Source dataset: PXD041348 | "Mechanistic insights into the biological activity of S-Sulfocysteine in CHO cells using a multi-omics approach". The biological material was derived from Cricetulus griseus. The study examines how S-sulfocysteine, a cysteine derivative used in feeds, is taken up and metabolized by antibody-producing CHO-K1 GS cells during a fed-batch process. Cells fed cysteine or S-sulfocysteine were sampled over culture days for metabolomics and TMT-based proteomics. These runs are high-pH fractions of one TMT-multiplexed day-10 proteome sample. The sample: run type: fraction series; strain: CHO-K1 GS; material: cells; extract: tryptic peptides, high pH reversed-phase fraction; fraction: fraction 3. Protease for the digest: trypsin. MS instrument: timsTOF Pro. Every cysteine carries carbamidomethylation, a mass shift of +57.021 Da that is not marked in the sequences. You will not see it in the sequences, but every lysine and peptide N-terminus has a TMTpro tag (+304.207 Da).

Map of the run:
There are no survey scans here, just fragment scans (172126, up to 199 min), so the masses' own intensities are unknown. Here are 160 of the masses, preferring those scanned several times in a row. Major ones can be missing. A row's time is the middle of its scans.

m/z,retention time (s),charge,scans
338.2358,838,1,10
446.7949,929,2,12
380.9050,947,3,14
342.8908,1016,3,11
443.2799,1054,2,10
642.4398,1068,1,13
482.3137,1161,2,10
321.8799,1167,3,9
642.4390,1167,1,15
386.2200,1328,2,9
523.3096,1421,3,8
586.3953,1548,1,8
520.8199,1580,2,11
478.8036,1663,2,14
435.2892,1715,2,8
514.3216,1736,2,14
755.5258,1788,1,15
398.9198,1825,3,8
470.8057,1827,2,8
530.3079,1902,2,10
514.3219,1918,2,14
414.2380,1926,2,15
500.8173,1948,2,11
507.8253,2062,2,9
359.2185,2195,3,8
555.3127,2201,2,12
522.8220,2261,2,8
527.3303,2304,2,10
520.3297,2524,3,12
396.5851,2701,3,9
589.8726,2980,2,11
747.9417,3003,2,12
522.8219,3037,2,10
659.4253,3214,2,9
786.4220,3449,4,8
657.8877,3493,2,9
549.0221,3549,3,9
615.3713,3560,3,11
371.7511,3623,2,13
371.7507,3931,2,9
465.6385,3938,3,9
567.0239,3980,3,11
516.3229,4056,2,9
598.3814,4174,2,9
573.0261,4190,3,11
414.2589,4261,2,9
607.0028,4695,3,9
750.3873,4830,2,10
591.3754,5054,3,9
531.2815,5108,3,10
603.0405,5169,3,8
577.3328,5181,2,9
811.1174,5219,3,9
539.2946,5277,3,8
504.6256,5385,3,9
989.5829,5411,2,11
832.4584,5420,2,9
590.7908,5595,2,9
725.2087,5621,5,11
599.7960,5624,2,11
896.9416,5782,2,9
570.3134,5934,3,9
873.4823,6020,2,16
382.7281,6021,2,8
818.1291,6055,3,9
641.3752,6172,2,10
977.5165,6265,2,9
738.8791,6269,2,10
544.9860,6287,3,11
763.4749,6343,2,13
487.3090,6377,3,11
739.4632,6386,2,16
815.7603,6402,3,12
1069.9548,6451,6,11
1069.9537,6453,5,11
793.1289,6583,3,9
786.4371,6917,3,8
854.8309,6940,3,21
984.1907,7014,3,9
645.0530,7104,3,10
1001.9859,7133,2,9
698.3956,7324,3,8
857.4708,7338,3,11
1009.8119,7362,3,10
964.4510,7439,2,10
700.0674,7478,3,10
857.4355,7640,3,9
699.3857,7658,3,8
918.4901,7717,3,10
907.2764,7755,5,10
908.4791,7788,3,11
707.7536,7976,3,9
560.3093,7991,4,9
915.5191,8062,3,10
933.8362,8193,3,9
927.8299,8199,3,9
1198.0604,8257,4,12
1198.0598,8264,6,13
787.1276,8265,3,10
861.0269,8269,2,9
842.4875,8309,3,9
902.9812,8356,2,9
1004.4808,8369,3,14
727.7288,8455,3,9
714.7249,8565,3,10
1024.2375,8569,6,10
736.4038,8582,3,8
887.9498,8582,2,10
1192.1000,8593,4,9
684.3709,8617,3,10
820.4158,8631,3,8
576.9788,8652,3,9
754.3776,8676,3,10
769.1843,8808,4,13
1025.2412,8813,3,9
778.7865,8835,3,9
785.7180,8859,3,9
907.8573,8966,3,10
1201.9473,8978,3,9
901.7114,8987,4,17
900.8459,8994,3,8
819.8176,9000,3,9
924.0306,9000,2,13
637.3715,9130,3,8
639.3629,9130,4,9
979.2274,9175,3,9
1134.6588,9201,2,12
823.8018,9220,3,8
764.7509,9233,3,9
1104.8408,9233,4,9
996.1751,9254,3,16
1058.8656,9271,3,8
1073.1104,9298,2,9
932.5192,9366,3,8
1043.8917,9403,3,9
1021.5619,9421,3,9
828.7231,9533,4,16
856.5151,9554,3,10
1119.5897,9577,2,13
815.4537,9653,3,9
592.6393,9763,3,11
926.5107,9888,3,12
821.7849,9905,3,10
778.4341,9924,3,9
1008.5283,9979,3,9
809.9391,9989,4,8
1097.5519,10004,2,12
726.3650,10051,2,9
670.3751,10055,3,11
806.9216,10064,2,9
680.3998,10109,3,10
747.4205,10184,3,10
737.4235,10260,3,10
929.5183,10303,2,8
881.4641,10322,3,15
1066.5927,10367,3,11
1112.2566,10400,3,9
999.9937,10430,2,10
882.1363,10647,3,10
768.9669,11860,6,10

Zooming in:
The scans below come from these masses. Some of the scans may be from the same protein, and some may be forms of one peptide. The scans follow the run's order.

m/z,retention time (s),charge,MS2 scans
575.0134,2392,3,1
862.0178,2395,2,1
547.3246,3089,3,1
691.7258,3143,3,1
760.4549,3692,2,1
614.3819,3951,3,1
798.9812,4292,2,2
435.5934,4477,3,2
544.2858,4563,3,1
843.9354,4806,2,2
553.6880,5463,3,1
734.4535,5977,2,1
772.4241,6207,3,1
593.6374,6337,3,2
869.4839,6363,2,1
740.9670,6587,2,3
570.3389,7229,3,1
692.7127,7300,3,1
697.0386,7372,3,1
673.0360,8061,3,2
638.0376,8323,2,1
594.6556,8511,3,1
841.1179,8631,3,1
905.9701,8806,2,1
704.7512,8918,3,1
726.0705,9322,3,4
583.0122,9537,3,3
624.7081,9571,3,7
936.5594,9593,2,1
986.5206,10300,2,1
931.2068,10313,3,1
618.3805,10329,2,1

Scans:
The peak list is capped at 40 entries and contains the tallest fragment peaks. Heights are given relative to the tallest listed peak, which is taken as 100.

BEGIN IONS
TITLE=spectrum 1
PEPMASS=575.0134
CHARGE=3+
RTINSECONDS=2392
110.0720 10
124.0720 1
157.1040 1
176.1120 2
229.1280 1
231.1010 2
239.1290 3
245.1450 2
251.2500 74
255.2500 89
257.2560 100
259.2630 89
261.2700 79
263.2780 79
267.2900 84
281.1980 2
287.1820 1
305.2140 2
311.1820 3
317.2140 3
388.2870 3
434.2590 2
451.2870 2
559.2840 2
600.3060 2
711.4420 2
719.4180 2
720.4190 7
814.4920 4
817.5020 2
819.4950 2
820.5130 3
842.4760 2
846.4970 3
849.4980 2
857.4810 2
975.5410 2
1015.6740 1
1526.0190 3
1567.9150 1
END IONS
Candidate sequences: {"EKHPDGK": "90%"}
Protein: ATP-citrate synthase (A0A8C2MQZ1)
Marked peaks: 720.4190 is y4 | 857.4810 is y5 | 434.2590 is b1 | 110.0720 is Imm-H | 305.2140 is cleaved tag

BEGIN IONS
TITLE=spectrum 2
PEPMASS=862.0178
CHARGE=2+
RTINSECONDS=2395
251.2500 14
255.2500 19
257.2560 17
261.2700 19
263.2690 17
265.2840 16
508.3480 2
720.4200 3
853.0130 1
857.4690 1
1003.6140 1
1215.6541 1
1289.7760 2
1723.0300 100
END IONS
Candidate sequences: {"EKHPDGK": "90%"}
Protein: ATP-citrate synthase (A0A8C2MQZ1)
Marked peaks: 508.3480 is y2 | 720.4200 is y4 | 857.4690 is y5 | 1289.7760 is y6 | 1003.6140 is b3 | 853.0130 is precursor-H2O^2 | 1723.0300 is precursor

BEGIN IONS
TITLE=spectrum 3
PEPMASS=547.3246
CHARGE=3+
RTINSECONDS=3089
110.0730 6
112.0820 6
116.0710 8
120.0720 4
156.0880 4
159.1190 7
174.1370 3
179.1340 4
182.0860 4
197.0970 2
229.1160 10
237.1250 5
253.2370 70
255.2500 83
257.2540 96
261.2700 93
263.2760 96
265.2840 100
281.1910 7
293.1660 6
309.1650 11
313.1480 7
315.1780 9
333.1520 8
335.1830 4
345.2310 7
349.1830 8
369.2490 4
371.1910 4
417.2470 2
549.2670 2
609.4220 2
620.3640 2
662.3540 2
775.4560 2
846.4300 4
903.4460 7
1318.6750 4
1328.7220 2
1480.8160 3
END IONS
Candidate sequences: {"KGPSIAESSR": "90%"}
Protein: Poliovirus receptor isoform X2 (LOC100774974, A0A9J7JY11)
Marked peaks: 349.1830 is y3 | 549.2670 is y5 | 662.3540 is y6 | 846.4300 is y8 | 903.4460 is y9

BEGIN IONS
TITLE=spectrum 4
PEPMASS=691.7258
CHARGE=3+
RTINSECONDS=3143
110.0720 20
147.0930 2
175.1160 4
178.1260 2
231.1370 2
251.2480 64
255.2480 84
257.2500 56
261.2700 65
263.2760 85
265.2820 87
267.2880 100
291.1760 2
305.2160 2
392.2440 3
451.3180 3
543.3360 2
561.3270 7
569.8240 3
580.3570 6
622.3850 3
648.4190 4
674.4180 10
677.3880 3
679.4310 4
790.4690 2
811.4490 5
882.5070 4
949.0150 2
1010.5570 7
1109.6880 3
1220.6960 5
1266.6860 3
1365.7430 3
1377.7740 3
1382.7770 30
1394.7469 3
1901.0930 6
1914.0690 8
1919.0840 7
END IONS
Candidate sequences: {"QQLHAQQQQVEK": "90%"}
Protein: A-kinase anchor protein 9 isoform X13 (Akap9, A0A9J7F564)
Marked peaks: 451.3180 is y1 | 580.3570 is y2 | 679.4310 is y3 | 561.3270 is b2 | 674.4180 is b3 | 882.5070 is b5 | 1010.5570 is b6 | 569.8240 is b7^2 | 1266.6860 is b8 | 1394.7469 is b9 | 790.4690 is y4-NH3 | 110.0720 is Imm-H | 305.2160 is cleaved tag

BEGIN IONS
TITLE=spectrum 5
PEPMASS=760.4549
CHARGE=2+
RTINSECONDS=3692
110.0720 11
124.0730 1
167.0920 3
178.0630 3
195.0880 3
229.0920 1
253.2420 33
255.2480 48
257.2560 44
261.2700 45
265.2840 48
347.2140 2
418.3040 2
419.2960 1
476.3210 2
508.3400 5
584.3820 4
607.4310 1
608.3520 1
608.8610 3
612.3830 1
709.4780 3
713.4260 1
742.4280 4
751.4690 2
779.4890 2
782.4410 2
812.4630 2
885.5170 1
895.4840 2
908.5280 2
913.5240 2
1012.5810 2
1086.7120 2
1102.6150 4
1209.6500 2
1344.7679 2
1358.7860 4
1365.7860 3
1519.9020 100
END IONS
Candidate sequences: {"LGHEATVGK": "90%"}
Protein: ATP-citrate synthase (A0A8C2MQZ1)
Marked peaks: 508.3400 is y2 | 779.4890 is y5 | 908.5280 is y6 | 1102.6150 is y8 | 418.3040 is b1 | 612.3830 is b3 | 812.4630 is b5 | 913.5240 is b6 | 1012.5810 is b7 | 895.4840 is b6-H2O | 584.3820 is a3 | 885.5170 is a6 | 751.4690 is precursor-H2O^2 | 110.0720 is Imm-H

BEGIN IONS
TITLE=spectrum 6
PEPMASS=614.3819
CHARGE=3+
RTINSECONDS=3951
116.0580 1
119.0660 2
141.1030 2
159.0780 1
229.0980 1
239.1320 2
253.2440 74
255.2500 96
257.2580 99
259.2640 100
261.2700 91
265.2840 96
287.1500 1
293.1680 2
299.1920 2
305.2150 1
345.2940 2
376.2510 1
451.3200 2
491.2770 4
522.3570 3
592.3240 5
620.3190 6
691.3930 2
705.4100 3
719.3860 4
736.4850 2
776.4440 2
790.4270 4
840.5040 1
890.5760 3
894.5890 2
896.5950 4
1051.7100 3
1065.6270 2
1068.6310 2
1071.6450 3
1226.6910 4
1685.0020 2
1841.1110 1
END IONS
Candidate sequences: {"ADEVAPAKK": "90%"}
Protein: ATP-citrate synthase (A0A8C2MQZ1)
Marked peaks: 451.3200 is y1 | 1051.7100 is y4 | 376.2510 is b1 | 491.2770 is b2 | 620.3190 is b3 | 719.3860 is b4 | 790.4270 is b5 | 592.3240 is a3 | 691.3930 is a4 | 305.2150 is cleaved tag

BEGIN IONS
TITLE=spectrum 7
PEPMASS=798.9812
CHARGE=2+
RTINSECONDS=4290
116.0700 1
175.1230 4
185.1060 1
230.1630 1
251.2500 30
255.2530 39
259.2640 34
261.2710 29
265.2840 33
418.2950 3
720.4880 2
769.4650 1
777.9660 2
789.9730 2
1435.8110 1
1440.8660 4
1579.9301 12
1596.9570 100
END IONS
Candidate sequences: {"LNTEDIKR": "60%"}
Protein: ATP-citrate synthase (A0A8C2MQZ1), if the peptide is right
Marked peaks: 418.2950 is b1 | 789.9730 is precursor-H2O^2 | 1596.9570 is precursor

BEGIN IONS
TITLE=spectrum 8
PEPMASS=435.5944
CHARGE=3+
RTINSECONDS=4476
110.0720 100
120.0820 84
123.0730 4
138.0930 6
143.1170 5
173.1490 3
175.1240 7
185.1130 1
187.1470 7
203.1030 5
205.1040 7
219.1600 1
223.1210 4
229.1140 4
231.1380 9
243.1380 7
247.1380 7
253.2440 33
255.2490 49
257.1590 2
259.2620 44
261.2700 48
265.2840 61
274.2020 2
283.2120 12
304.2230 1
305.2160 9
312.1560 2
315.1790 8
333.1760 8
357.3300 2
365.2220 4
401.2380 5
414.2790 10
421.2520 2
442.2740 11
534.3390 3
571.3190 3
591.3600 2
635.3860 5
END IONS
Candidate sequences: {"HEVTIFVR": "50%"}
Protein: ATP-citrate synthase (A0A8C2MQZ1), if the peptide is right
Marked peaks: 421.2520 is y3 | 534.3390 is y4 | 635.3860 is y5 | 442.2740 is b1 | 571.3190 is b2 | 257.1590 is y2-NH3 | 414.2790 is a1 | 110.0720 is Imm-H | 120.0820 is Imm-F | 305.2160 is cleaved tag

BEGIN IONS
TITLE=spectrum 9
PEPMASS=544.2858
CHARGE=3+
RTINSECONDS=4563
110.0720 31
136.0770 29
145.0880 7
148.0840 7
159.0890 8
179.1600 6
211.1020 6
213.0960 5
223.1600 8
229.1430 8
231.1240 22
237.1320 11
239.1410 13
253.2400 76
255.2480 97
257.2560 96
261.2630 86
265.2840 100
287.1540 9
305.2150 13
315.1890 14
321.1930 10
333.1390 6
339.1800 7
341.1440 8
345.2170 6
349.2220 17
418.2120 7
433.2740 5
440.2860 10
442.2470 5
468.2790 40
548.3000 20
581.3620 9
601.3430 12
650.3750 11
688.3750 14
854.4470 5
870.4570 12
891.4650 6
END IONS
Candidate sequences: {"YICTTSAIQNR": "90%"}
Protein: ATP-citrate synthase (A0A8C2MQZ1)
Marked peaks: 601.3430 is y5 | 688.3750 is y6 | 468.2790 is b1 | 581.3620 is b2 | 440.2860 is a1 | 136.0770 is Imm-Y | 305.2150 is cleaved tag

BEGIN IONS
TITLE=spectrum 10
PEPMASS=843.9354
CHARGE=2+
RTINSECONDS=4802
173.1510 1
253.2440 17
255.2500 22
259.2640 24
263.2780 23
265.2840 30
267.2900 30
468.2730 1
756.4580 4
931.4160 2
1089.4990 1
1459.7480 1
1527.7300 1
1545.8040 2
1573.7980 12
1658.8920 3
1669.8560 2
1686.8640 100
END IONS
Candidate sequences: {"YTSCDTGFK": "90%"}
Protein: Cytosolic purine 5'-nucleotidase (H671_3g8522, A0A061IFF4)
Marked peaks: 756.4580 is y4 | 468.2730 is b1 | 931.4160 is b5 | 1089.4990 is b7 | 1686.8640 is precursor

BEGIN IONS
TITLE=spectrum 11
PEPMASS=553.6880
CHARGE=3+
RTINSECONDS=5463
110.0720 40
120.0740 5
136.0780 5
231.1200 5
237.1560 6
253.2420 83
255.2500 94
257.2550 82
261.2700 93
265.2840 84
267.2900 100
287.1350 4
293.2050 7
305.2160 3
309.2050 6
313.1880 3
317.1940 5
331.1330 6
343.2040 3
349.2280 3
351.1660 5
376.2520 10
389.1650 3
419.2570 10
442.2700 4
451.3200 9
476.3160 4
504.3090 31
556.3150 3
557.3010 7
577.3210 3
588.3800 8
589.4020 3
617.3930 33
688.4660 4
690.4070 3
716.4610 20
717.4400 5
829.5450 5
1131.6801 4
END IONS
Candidate sequences: {"AQIVIIEHK": "99%"}
Protein: G1 to S phase transition 1 (Gspt1, A0A8C2QF63)
Marked peaks: 451.3200 is y1 | 588.3800 is y2 | 376.2520 is b1 | 504.3090 is b2 | 617.3930 is b3 | 716.4610 is b4 | 829.5450 is b5 | 476.3160 is a2 | 589.4020 is a3 | 688.4660 is a4 | 110.0720 is Imm-H | 305.2160 is cleaved tag

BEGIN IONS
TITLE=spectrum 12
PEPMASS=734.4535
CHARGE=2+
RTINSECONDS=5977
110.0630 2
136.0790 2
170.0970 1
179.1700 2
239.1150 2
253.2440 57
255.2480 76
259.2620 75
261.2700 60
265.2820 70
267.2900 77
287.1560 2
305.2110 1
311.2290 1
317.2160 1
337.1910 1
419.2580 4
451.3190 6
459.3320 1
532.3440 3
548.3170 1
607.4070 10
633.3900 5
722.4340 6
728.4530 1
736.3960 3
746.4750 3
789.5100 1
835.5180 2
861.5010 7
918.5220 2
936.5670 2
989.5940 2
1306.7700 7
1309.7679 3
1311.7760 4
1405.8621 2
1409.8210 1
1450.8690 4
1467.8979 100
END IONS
Candidate sequences: {"NLTLDGVK": "90%"}
Protein: ATP-citrate synthase (A0A8C2MQZ1)
Marked peaks: 451.3190 is y1 | 607.4070 is y3 | 722.4340 is y4 | 835.5180 is y5 | 936.5670 is y6 | 419.2580 is b1 | 532.3440 is b2 | 633.3900 is b3 | 746.4750 is b4 | 861.5010 is b5 | 918.5220 is b6 | 728.4530 is b4-H2O | 1467.8979 is precursor

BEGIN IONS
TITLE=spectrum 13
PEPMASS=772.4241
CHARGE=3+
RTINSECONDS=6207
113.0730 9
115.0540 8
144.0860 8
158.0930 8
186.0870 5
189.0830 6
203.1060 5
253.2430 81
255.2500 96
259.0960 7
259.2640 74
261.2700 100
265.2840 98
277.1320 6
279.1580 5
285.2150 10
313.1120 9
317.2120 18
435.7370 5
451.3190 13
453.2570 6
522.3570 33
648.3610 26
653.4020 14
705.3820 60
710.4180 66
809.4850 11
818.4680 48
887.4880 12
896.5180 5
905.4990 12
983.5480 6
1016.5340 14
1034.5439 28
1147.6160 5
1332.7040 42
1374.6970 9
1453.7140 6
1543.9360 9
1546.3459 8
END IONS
Candidate sequences: {"TNQGISELNASSVGMAK": "99%"}
Protein: Phosphorylase b kinase regulatory subunit (Phka1, A0A8C2MMJ9)
Marked peaks: 451.3190 is y1 | 522.3570 is y2 | 653.4020 is y3 | 710.4180 is y4 | 809.4850 is y5 | 896.5180 is y6 | 983.5480 is y7 | 648.3610 is b3 | 705.3820 is b4 | 818.4680 is b5 | 905.4990 is b6 | 1034.5439 is b7 | 1147.6160 is b8 | 1332.7040 is b10 | 887.4880 is b6-H2O | 1016.5340 is b7-H2O

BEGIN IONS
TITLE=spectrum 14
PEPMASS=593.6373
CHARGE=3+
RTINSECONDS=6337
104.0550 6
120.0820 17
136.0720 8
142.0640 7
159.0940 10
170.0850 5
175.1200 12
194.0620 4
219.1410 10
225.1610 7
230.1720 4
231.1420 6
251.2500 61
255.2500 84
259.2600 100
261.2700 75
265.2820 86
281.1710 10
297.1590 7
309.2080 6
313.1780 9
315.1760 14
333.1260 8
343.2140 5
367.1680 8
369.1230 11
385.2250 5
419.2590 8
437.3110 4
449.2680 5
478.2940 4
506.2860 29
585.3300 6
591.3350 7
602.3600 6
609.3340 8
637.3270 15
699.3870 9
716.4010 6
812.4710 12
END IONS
Candidate sequences: {"SGGMSN[Ammonia-loss]ELNNIISR": "25%", "SGGMSNELN[Ammonia-loss]NIISR": "10%"}
Protein: ATP-citrate synthase (A0A8C2MQZ1), if the peptide is right
Marked peaks (first sequence): 175.1200 is y1 | 602.3600 is y5 | 716.4010 is y6 | 449.2680 is b2 | 506.2860 is b3 | 637.3270 is b4 | 585.3300 is y5-NH3 | 812.4710 is y7-NH3 | 478.2940 is a3 | 609.3340 is a4 | 104.0550 is Imm-M

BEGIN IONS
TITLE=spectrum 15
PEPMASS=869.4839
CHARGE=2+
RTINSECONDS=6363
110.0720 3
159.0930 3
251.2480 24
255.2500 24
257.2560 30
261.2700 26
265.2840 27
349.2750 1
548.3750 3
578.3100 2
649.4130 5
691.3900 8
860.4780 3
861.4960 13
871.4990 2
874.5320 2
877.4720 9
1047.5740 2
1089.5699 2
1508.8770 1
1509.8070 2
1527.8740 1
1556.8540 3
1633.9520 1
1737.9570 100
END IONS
Candidate sequences: {"DSALWPDTPK": "99%"}
Protein: Acyl-coenzyme A oxidase (Acox3, G3GWB9)
Marked peaks: 548.3750 is y2 | 649.4130 is y3 | 861.4960 is y5 | 1047.5740 is y6 | 578.3100 is b3 | 691.3900 is b4 | 877.4720 is b5 | 1089.5699 is b7 | 860.4780 is precursor-H2O^2 | 1737.9570 is precursor | 159.0930 is Imm-W

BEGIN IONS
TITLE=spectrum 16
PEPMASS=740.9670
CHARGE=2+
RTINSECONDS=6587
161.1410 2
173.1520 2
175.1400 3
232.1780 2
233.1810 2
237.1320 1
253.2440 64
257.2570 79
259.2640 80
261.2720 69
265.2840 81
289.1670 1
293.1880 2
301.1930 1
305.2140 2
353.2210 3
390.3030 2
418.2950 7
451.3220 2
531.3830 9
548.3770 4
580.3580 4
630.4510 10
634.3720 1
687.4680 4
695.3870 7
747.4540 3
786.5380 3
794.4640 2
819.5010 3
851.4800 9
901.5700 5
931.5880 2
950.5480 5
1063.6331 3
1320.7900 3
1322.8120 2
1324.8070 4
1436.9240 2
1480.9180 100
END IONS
Candidate sequences: {"LLVGVDEK": "90%"}
Protein: ATP-citrate synthase (A0A8C2MQZ1)
Marked peaks: 451.3220 is y1 | 580.3580 is y2 | 695.3870 is y3 | 794.4640 is y4 | 851.4800 is y5 | 950.5480 is y6 | 1063.6331 is y7 | 418.2950 is b1 | 531.3830 is b2 | 630.4510 is b3 | 687.4680 is b4 | 786.5380 is b5 | 901.5700 is b6 | 390.3030 is a1 | 1480.9180 is precursor | 305.2140 is cleaved tag

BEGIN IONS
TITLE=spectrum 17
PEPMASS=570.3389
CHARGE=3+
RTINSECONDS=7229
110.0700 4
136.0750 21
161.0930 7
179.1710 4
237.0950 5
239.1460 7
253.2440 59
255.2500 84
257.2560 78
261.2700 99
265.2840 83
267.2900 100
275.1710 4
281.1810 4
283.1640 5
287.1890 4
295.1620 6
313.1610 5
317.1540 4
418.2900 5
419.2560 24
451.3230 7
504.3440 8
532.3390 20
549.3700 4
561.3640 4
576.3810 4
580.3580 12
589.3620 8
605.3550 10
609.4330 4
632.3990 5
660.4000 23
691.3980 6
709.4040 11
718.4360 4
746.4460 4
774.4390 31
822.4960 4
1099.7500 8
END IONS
Candidate sequences: {"NLQNLLEEK": "99%"}
Protein: A-kinase anchor protein 9 isoform X13 (Akap9, A0A9J7F564)
Marked peaks: 451.3230 is y1 | 580.3580 is y2 | 709.4040 is y3 | 822.4960 is y4 | 419.2560 is b1 | 532.3390 is b2 | 660.4000 is b3 | 774.4390 is b4 | 691.3980 is y3-H2O | 504.3440 is a2 | 632.3990 is a3 | 746.4460 is a4

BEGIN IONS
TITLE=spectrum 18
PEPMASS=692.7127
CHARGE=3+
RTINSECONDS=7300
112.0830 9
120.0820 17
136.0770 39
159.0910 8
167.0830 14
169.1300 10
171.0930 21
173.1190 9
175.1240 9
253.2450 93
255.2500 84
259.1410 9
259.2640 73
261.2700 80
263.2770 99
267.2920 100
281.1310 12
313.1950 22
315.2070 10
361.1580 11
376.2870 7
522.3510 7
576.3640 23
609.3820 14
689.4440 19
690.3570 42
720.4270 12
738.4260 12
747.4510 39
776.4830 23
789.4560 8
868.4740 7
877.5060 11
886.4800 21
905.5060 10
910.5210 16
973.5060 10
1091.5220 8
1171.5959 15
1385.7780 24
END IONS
Candidate sequences: {"SALLSEPTSPVPSSPFR": "90%"}
Protein: Kinesin-like protein KIF13B isoform X4 (Kif13b, A0A9J7EY05)
Marked peaks: 690.3570 is y6 | 886.4800 is y8 | 973.5060 is y9 | 1171.5959 is y11 | 576.3640 is b3 | 689.4440 is b4 | 776.4830 is b5 | 868.4740 is y8-H2O | 120.0820 is Imm-F
Apparently also in the isolation window: VITEYLNAQESAK (3+), giving 522.3510 is y2 | 609.3820 is y3 | 738.4260 is y4 | 747.4510 is b4 | 910.5210 is b5

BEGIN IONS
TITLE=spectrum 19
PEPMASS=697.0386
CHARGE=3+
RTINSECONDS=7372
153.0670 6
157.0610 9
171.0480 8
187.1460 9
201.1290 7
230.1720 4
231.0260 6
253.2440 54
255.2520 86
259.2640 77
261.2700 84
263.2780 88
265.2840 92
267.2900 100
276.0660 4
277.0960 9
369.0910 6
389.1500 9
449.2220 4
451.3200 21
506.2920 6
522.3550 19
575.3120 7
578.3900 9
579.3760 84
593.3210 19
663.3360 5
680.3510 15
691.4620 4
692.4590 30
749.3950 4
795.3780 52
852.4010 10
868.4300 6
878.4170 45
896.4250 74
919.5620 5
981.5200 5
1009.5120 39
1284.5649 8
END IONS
Candidate sequences: {"SGGSSDTICDLLGAK": "99%"}
Protein: Cytosolic purine 5'-nucleotidase (H671_3g8522, A0A061IFF4)
Marked peaks: 451.3200 is y1 | 522.3550 is y2 | 579.3760 is y3 | 692.4590 is y4 | 506.2920 is b3 | 593.3210 is b4 | 680.3510 is b5 | 795.3780 is b6 | 896.4250 is b7 | 1009.5120 is b8 | 1284.5649 is b10 | 575.3120 is b4-H2O | 878.4170 is b7-H2O | 868.4300 is a7 | 981.5200 is a8 | 389.1500 is internal ICD

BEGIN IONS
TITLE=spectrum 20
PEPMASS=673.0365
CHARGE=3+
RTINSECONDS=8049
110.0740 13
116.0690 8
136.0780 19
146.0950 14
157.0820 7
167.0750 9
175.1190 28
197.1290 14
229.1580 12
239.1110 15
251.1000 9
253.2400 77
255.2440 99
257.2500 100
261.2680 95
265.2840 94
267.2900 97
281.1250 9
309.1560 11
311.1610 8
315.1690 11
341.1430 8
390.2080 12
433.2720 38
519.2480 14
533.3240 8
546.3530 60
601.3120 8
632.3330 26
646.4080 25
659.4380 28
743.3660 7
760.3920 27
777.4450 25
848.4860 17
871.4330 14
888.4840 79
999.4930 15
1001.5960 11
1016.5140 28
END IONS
Candidate sequences: {"QLLNDLQQQIESQR": "99%"}
Protein: A-kinase anchor protein 9 isoform X13 (Akap9, A0A9J7F564)
Marked peaks: 175.1190 is y1 | 390.2080 is y3 | 519.2480 is y4 | 632.3330 is y5 | 760.3920 is y6 | 1016.5140 is y8 | 433.2720 is b1 | 546.3530 is b2 | 659.4380 is b3 | 1001.5960 is b6 | 743.3660 is y6-NH3 | 871.4330 is y7-NH3 | 999.4930 is y8-NH3

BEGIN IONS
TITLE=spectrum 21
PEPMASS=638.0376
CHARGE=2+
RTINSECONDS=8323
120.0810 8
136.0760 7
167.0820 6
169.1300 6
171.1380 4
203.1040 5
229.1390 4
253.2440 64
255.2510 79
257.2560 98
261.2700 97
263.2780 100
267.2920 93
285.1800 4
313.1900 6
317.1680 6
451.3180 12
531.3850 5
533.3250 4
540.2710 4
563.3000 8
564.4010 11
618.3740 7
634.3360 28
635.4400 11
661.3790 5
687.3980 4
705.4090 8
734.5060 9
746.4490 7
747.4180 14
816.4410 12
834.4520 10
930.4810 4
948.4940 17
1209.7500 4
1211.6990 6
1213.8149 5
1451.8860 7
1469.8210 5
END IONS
Candidate sequences: no reliable match
Several fragments fit a peptide of similar m/z: EEAISNMVVALK (3+), giving 451.3180 is y1 | 563.3000 is b2 | 564.4010 is y2 | 634.3360 is b3 | 635.4400 is y3 | 734.5060 is y4 | 747.4180 is b4 | 834.4520 is b5 | 948.4940 is b6

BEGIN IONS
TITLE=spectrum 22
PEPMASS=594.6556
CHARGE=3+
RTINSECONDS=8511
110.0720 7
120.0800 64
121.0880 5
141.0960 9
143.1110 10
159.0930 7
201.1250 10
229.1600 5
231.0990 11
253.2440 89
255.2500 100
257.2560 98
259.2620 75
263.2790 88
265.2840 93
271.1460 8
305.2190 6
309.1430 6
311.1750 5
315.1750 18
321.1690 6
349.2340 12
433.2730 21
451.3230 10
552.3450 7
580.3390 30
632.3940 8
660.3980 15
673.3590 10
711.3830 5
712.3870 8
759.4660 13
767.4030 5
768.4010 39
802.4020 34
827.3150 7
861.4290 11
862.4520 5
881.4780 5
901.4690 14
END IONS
Candidate sequences: {"QFMGIVEELQQR": "99%"}
Protein: A-kinase anchor protein 9 isoform X13 (Akap9, A0A9J7F564)
Marked peaks: 673.3590 is y5 | 802.4020 is y6 | 901.4690 is y7 | 433.2730 is b1 | 580.3390 is b2 | 711.3830 is b3 | 768.4010 is b4 | 881.4780 is b5 | 552.3450 is a2 | 120.0800 is Imm-F

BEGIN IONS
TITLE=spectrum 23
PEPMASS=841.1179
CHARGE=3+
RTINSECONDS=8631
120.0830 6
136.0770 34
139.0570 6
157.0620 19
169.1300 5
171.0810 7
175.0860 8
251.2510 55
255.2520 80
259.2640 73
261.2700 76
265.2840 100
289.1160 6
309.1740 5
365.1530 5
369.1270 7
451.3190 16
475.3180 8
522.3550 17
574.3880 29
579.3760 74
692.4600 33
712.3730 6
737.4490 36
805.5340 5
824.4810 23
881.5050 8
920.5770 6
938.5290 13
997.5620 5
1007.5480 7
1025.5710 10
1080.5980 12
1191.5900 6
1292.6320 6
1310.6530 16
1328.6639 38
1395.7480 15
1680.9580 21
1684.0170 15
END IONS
Against scan 19, this peptide measures about 432.24 Da heavier. Shared peaks include scan 19's y1, y2, y3 and y4. Shifted by that mass: scan 19's b3 to 938.5290 (b7 here), b7 to 1328.6639 (b11 here).
Candidate sequences: {"GIVYSGGSSDTICDLLGAK": "99%"}
Protein: Cytosolic purine 5'-nucleotidase (H671_3g8522, A0A061IFF4)
Marked peaks: 451.3190 is y1 | 522.3550 is y2 | 579.3760 is y3 | 692.4600 is y4 | 805.5340 is y5 | 920.5770 is y6 | 1080.5980 is y7 | 475.3180 is b2 | 574.3880 is b3 | 737.4490 is b4 | 824.4810 is b5 | 881.5050 is b6 | 938.5290 is b7 | 1328.6639 is b11 | 1007.5480 is b8-H2O | 1310.6530 is b11-H2O | 289.1160 is internal SGGS | 136.0770 is Imm-Y

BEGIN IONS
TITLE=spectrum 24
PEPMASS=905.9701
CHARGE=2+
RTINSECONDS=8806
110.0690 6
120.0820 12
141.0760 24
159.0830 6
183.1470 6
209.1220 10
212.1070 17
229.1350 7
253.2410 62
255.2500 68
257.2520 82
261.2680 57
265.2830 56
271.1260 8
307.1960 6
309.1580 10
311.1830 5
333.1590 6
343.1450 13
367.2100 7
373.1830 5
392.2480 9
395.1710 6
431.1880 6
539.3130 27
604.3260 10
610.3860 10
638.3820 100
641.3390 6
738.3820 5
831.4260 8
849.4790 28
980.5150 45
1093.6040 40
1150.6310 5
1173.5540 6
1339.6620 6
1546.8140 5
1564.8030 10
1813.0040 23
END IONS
Candidate sequences: {"SFVPNMIGGASQADL": "99%"}
Protein: G1 to S phase transition 1 (Gspt1, A0A8C2QF63)
Marked peaks: 831.4260 is y9 | 1173.5540 is y12 | 392.2480 is b1 | 539.3130 is b2 | 638.3820 is b3 | 849.4790 is b5 | 980.5150 is b6 | 1093.6040 is b7 | 1150.6310 is b8 | 1564.8030 is b13 | 1546.8140 is b13-H2O | 610.3860 is a3 | 343.1450 is internal PNM | 120.0820 is Imm-F

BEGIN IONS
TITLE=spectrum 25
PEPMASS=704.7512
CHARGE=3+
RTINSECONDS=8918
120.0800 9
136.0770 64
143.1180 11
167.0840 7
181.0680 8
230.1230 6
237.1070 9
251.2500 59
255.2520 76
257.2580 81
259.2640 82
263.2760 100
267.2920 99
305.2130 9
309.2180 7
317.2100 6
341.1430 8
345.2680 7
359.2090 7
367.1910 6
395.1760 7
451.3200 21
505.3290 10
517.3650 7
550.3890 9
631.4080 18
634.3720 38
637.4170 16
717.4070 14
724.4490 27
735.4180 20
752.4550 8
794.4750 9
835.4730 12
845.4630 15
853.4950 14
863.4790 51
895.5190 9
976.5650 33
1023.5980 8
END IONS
Candidate sequences: {"SLETQLLGLESSVK": "99%"}
Protein: A-kinase anchor protein 9 isoform X13 (Akap9, A0A9J7F564)
Marked peaks: 451.3200 is y1 | 550.3890 is y2 | 637.4170 is y3 | 724.4490 is y4 | 853.4950 is y5 | 1023.5980 is y7 | 505.3290 is b2 | 634.3720 is b3 | 735.4180 is b4 | 863.4790 is b5 | 976.5650 is b6 | 835.4730 is y5-H2O | 717.4070 is b4-H2O | 845.4630 is b5-H2O | 305.2130 is cleaved tag

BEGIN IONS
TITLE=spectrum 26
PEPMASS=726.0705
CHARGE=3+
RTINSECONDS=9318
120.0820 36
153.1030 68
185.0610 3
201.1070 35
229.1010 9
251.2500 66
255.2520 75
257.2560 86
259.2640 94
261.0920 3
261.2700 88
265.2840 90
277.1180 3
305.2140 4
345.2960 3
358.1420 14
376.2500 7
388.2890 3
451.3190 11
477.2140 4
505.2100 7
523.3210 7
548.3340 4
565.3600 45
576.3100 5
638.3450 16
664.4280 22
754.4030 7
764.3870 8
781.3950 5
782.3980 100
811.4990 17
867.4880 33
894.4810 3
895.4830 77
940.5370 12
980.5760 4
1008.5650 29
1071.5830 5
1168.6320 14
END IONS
Candidate sequences: {"AFDSGIIPMEFVNK": "99%"}
Protein: ATP-citrate synthase (A0A8C2MQZ1)
Marked peaks: 451.3190 is y1 | 565.3600 is y2 | 664.4280 is y3 | 811.4990 is y4 | 940.5370 is y5 | 1071.5830 is y6 | 1168.6320 is y7 | 376.2500 is b1 | 523.3210 is b2 | 638.3450 is b3 | 782.3980 is b5 | 895.4830 is b6 | 1008.5650 is b7 | 548.3340 is y2-NH3 | 576.3100 is y7-NH3^2 | 764.3870 is b5-H2O | 754.4030 is a5 | 867.4880 is a6 | 980.5760 is a7 | 358.1420 is internal PME | 505.2100 is internal PMEF | 120.0820 is Imm-F | 305.2140 is cleaved tag

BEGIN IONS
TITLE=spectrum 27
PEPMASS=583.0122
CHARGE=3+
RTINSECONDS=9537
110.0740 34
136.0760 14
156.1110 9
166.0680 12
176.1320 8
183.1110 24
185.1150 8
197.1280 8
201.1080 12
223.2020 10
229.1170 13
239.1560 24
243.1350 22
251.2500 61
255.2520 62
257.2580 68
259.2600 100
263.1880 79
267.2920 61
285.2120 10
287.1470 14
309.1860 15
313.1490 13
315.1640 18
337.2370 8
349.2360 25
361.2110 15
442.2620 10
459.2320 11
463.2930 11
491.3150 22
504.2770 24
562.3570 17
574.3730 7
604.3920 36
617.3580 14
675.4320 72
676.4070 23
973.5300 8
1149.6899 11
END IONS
Candidate sequences: {"SVLAVENLLTLDR": "99%"}
Protein: Kinesin-like protein KIF13B isoform X4 (Kif13b, A0A9J7EY05)
Marked peaks: 504.2770 is y4 | 617.3580 is y5 | 309.1860 is y5^2 | 973.5300 is y8 | 491.3150 is b2 | 604.3920 is b3 | 675.4320 is b4

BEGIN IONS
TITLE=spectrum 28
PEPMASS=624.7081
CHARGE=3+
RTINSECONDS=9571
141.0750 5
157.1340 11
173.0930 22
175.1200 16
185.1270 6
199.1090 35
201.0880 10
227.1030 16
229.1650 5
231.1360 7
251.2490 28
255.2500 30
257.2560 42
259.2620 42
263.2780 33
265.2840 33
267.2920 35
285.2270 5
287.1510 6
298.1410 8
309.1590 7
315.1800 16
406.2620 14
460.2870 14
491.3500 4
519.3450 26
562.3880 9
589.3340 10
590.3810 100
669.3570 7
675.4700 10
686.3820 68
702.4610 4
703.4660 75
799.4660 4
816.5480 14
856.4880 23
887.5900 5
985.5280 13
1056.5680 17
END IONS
Candidate sequences: {"TIAIIAEGIPEALTR": "99%"}
Protein: ATP-citrate synthase (A0A8C2MQZ1)
Marked peaks: 175.1200 is y1 | 460.2870 is y4 | 589.3340 is y5 | 686.3820 is y6 | 799.4660 is y7 | 856.4880 is y8 | 985.5280 is y9 | 1056.5680 is y10 | 406.2620 is b1 | 519.3450 is b2 | 590.3810 is b3 | 703.4660 is b4 | 816.5480 is b5 | 887.5900 is b6 | 669.3570 is y6-NH3 | 491.3500 is a2 | 562.3880 is a3 | 675.4700 is a4 | 157.1340 is internal IA-CO | 173.0930 is internal AE-CO | 185.1270 is internal IA | 199.1090 is internal PE-CO | 201.0880 is internal AE | 227.1030 is internal PE | 298.1410 is internal PEA

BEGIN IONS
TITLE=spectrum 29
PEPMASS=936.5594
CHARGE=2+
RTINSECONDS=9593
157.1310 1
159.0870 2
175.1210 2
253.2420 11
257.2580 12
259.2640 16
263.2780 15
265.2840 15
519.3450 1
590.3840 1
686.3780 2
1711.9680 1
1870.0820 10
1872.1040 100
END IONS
Same neutral mass as scan 28, at another charge and at about the same time. Shared peaks include that scan's b2, b3, y1 and y6.
Candidate sequences: {"TIAIIAEGIPEALTR": "90%"}
Protein: ATP-citrate synthase (A0A8C2MQZ1)
Marked peaks: 175.1210 is y1 | 686.3780 is y6 | 519.3450 is b2 | 590.3840 is b3 | 1872.1040 is precursor

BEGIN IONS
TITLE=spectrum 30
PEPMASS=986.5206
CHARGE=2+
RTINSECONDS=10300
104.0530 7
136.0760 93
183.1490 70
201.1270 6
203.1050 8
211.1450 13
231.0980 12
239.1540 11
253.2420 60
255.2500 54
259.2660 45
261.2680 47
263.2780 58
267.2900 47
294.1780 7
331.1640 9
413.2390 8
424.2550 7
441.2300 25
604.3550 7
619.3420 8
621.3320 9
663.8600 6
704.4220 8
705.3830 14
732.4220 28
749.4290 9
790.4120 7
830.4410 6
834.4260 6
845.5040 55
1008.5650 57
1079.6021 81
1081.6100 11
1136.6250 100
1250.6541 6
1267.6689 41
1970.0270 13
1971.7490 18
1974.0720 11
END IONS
Candidate sequences: {"GQELIYAGMPITEVF": "99%"}
Protein: ATP-citrate synthase (A0A8C2MQZ1)
Marked peaks: 705.3830 is y6 | 619.3420 is b3 | 732.4220 is b4 | 845.5040 is b5 | 1008.5650 is b6 | 1079.6021 is b7 | 1136.6250 is b8 | 1267.6689 is b9 | 1250.6541 is b9-NH3 | 704.4220 is a4 | 183.1490 is internal PI-CO | 211.1450 is internal PI | 231.0980 is internal TE | 104.0530 is Imm-M | 136.0760 is Imm-Y

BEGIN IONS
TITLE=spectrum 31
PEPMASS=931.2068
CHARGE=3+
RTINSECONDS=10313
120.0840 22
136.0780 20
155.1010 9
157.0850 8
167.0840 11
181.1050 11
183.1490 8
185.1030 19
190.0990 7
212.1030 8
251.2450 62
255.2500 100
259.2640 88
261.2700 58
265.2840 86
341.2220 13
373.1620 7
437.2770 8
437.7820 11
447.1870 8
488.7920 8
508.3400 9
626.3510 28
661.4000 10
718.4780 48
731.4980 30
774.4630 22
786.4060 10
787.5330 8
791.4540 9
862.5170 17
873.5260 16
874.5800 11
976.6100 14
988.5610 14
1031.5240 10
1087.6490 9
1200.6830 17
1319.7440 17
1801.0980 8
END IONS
Candidate sequences: {"DAVALVDVIAPSDFVLGSPIGK": "80%"}
Protein: Acyl-coenzyme A oxidase (Acox3, G3GWB9), if the peptide is right
Marked peaks: 508.3400 is y2 | 718.4780 is y4 | 862.5170 is y6 | 774.4630 is b5 | 873.5260 is b6 | 988.5610 is b7 | 1087.6490 is b8 | 1319.7440 is y10-NH3

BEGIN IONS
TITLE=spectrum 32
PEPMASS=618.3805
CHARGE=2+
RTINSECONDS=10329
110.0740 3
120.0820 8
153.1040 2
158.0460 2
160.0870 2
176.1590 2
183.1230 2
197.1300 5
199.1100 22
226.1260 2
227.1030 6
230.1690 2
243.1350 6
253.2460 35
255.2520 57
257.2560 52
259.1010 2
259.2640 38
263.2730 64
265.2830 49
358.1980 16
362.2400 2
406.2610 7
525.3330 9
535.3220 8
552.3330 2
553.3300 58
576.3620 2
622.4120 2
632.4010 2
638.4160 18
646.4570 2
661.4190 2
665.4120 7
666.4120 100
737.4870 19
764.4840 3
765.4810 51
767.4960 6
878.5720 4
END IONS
Candidate sequences: {"TFLVIPEL": "95%"}
Protein: Cytosolic purine 5'-nucleotidase (H671_3g8522, A0A061IFF4)
Marked peaks: 358.1980 is y3 | 406.2610 is b1 | 553.3300 is b2 | 666.4120 is b3 | 765.4810 is b4 | 878.5720 is b5 | 243.1350 is y2-H2O | 552.3330 is y5-H2O | 535.3220 is b2-H2O | 525.3330 is a2 | 638.4160 is a3 | 737.4870 is a4 | 227.1030 is internal PE | 120.0820 is Imm-F

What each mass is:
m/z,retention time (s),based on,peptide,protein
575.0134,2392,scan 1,EKHPDGK,ATP-citrate synthase (A0A8C2MQZ1)
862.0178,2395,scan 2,EKHPDGK,ATP-citrate synthase (A0A8C2MQZ1)
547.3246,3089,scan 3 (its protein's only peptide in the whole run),KGPSIAESSR,Poliovirus receptor isoform X2 (A0A9J7JY11) (rests on one peptide)
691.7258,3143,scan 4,QQLHAQQQQVEK,Akap9
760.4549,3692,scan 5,LGHEATVGK,ATP-citrate synthase (A0A8C2MQZ1)
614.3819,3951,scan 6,ADEVAPAKK,ATP-citrate synthase (A0A8C2MQZ1)
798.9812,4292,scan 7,LNTEDIKR (uncertain),"ATP-citrate synthase (A0A8C2MQZ1), if the peptide is right"
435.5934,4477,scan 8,HEVTIFVR (uncertain),"ATP-citrate synthase (A0A8C2MQZ1), if the peptide is right"
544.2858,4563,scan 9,YICTTSAIQNR,ATP-citrate synthase (A0A8C2MQZ1)
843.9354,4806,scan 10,YTSCDTGFK,Cytosolic purine 5'-nucleotidase (A0A061IFF4)
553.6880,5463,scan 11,AQIVIIEHK,Gspt1
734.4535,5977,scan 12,NLTLDGVK,ATP-citrate synthase (A0A8C2MQZ1)
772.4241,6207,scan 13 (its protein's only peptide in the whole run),TNQGISELNASSVGMAK,Phka1 (rests on one peptide)
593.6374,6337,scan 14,SGGMSN[Ammonia-loss]ELNNIISR (only a guess),"ATP-citrate synthase (A0A8C2MQZ1), if the peptide is right"
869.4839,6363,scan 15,DSALWPDTPK,Acox3
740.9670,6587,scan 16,LLVGVDEK,ATP-citrate synthase (A0A8C2MQZ1)
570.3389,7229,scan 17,NLQNLLEEK,Akap9
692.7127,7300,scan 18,SALLSEPTSPVPSSPFR,Kif13b
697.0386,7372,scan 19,SGGSSDTICDLLGAK,Cytosolic purine 5'-nucleotidase (A0A061IFF4)
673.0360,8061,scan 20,QLLNDLQQQIESQR,Akap9
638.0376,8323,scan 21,unknown,-
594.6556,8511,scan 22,QFMGIVEELQQR,Akap9
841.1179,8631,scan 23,GIVYSGGSSDTICDLLGAK,Cytosolic purine 5'-nucleotidase (A0A061IFF4)
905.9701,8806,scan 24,SFVPNMIGGASQADL,Gspt1
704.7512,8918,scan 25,SLETQLLGLESSVK,Akap9
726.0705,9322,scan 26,AFDSGIIPMEFVNK,ATP-citrate synthase (A0A8C2MQZ1)
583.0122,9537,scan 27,SVLAVENLLTLDR,Kif13b
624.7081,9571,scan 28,TIAIIAEGIPEALTR,ATP-citrate synthase (A0A8C2MQZ1)
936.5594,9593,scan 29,TIAIIAEGIPEALTR,ATP-citrate synthase (A0A8C2MQZ1)
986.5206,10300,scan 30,GQELIYAGMPITEVF,ATP-citrate synthase (A0A8C2MQZ1)
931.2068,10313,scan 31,DAVALVDVIAPSDFVLGSPIGK (uncertain),"Acox3, if the peptide is right"
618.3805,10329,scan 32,TFLVIPEL,Cytosolic purine 5'-nucleotidase (A0A061IFF4)

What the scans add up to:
- Scans 1, 2, 5, 6, 9, 12, 16, 26, 28, 29 and 30: 9 peptides of ATP-citrate synthase (A0A8C2MQZ1). These scans cover residues 18-28, 75-82, 89-97, 152-159, 330-336, 461-469, 593-607, 849-863 and 949-962 of its 1101 residues. Scans 7, 8 and 14 may belong here too.
- Scans 4, 17, 20, 22 and 25: 5 peptides of A-kinase anchor protein 9 isoform X13 (Akap9, A0A9J7F564). These scans cover residues 242-253, 369-380, 2332-2345, 2378-2386 and 3080-3093 of its 3715 residues.
- Scans 10, 19, 23 and 32: 4 peptides of Cytosolic purine 5'-nucleotidase (H671_3g8522, A0A061IFF4). These scans cover residues 240-248, 386-404 and 430-437 of its 622 residues.
- Scans 11 and 24: 2 peptides of G1 to S phase transition 1 (Gspt1, A0A8C2QF63). These scans cover residues 298-312 and 529-537 of its 633 residues.
- Scans 18 and 27: 2 peptides of Kinesin-like protein KIF13B isoform X4 (Kif13b, A0A9J7EY05). These scans cover residues 1345-1357 and 1646-1662 of its 1848 residues.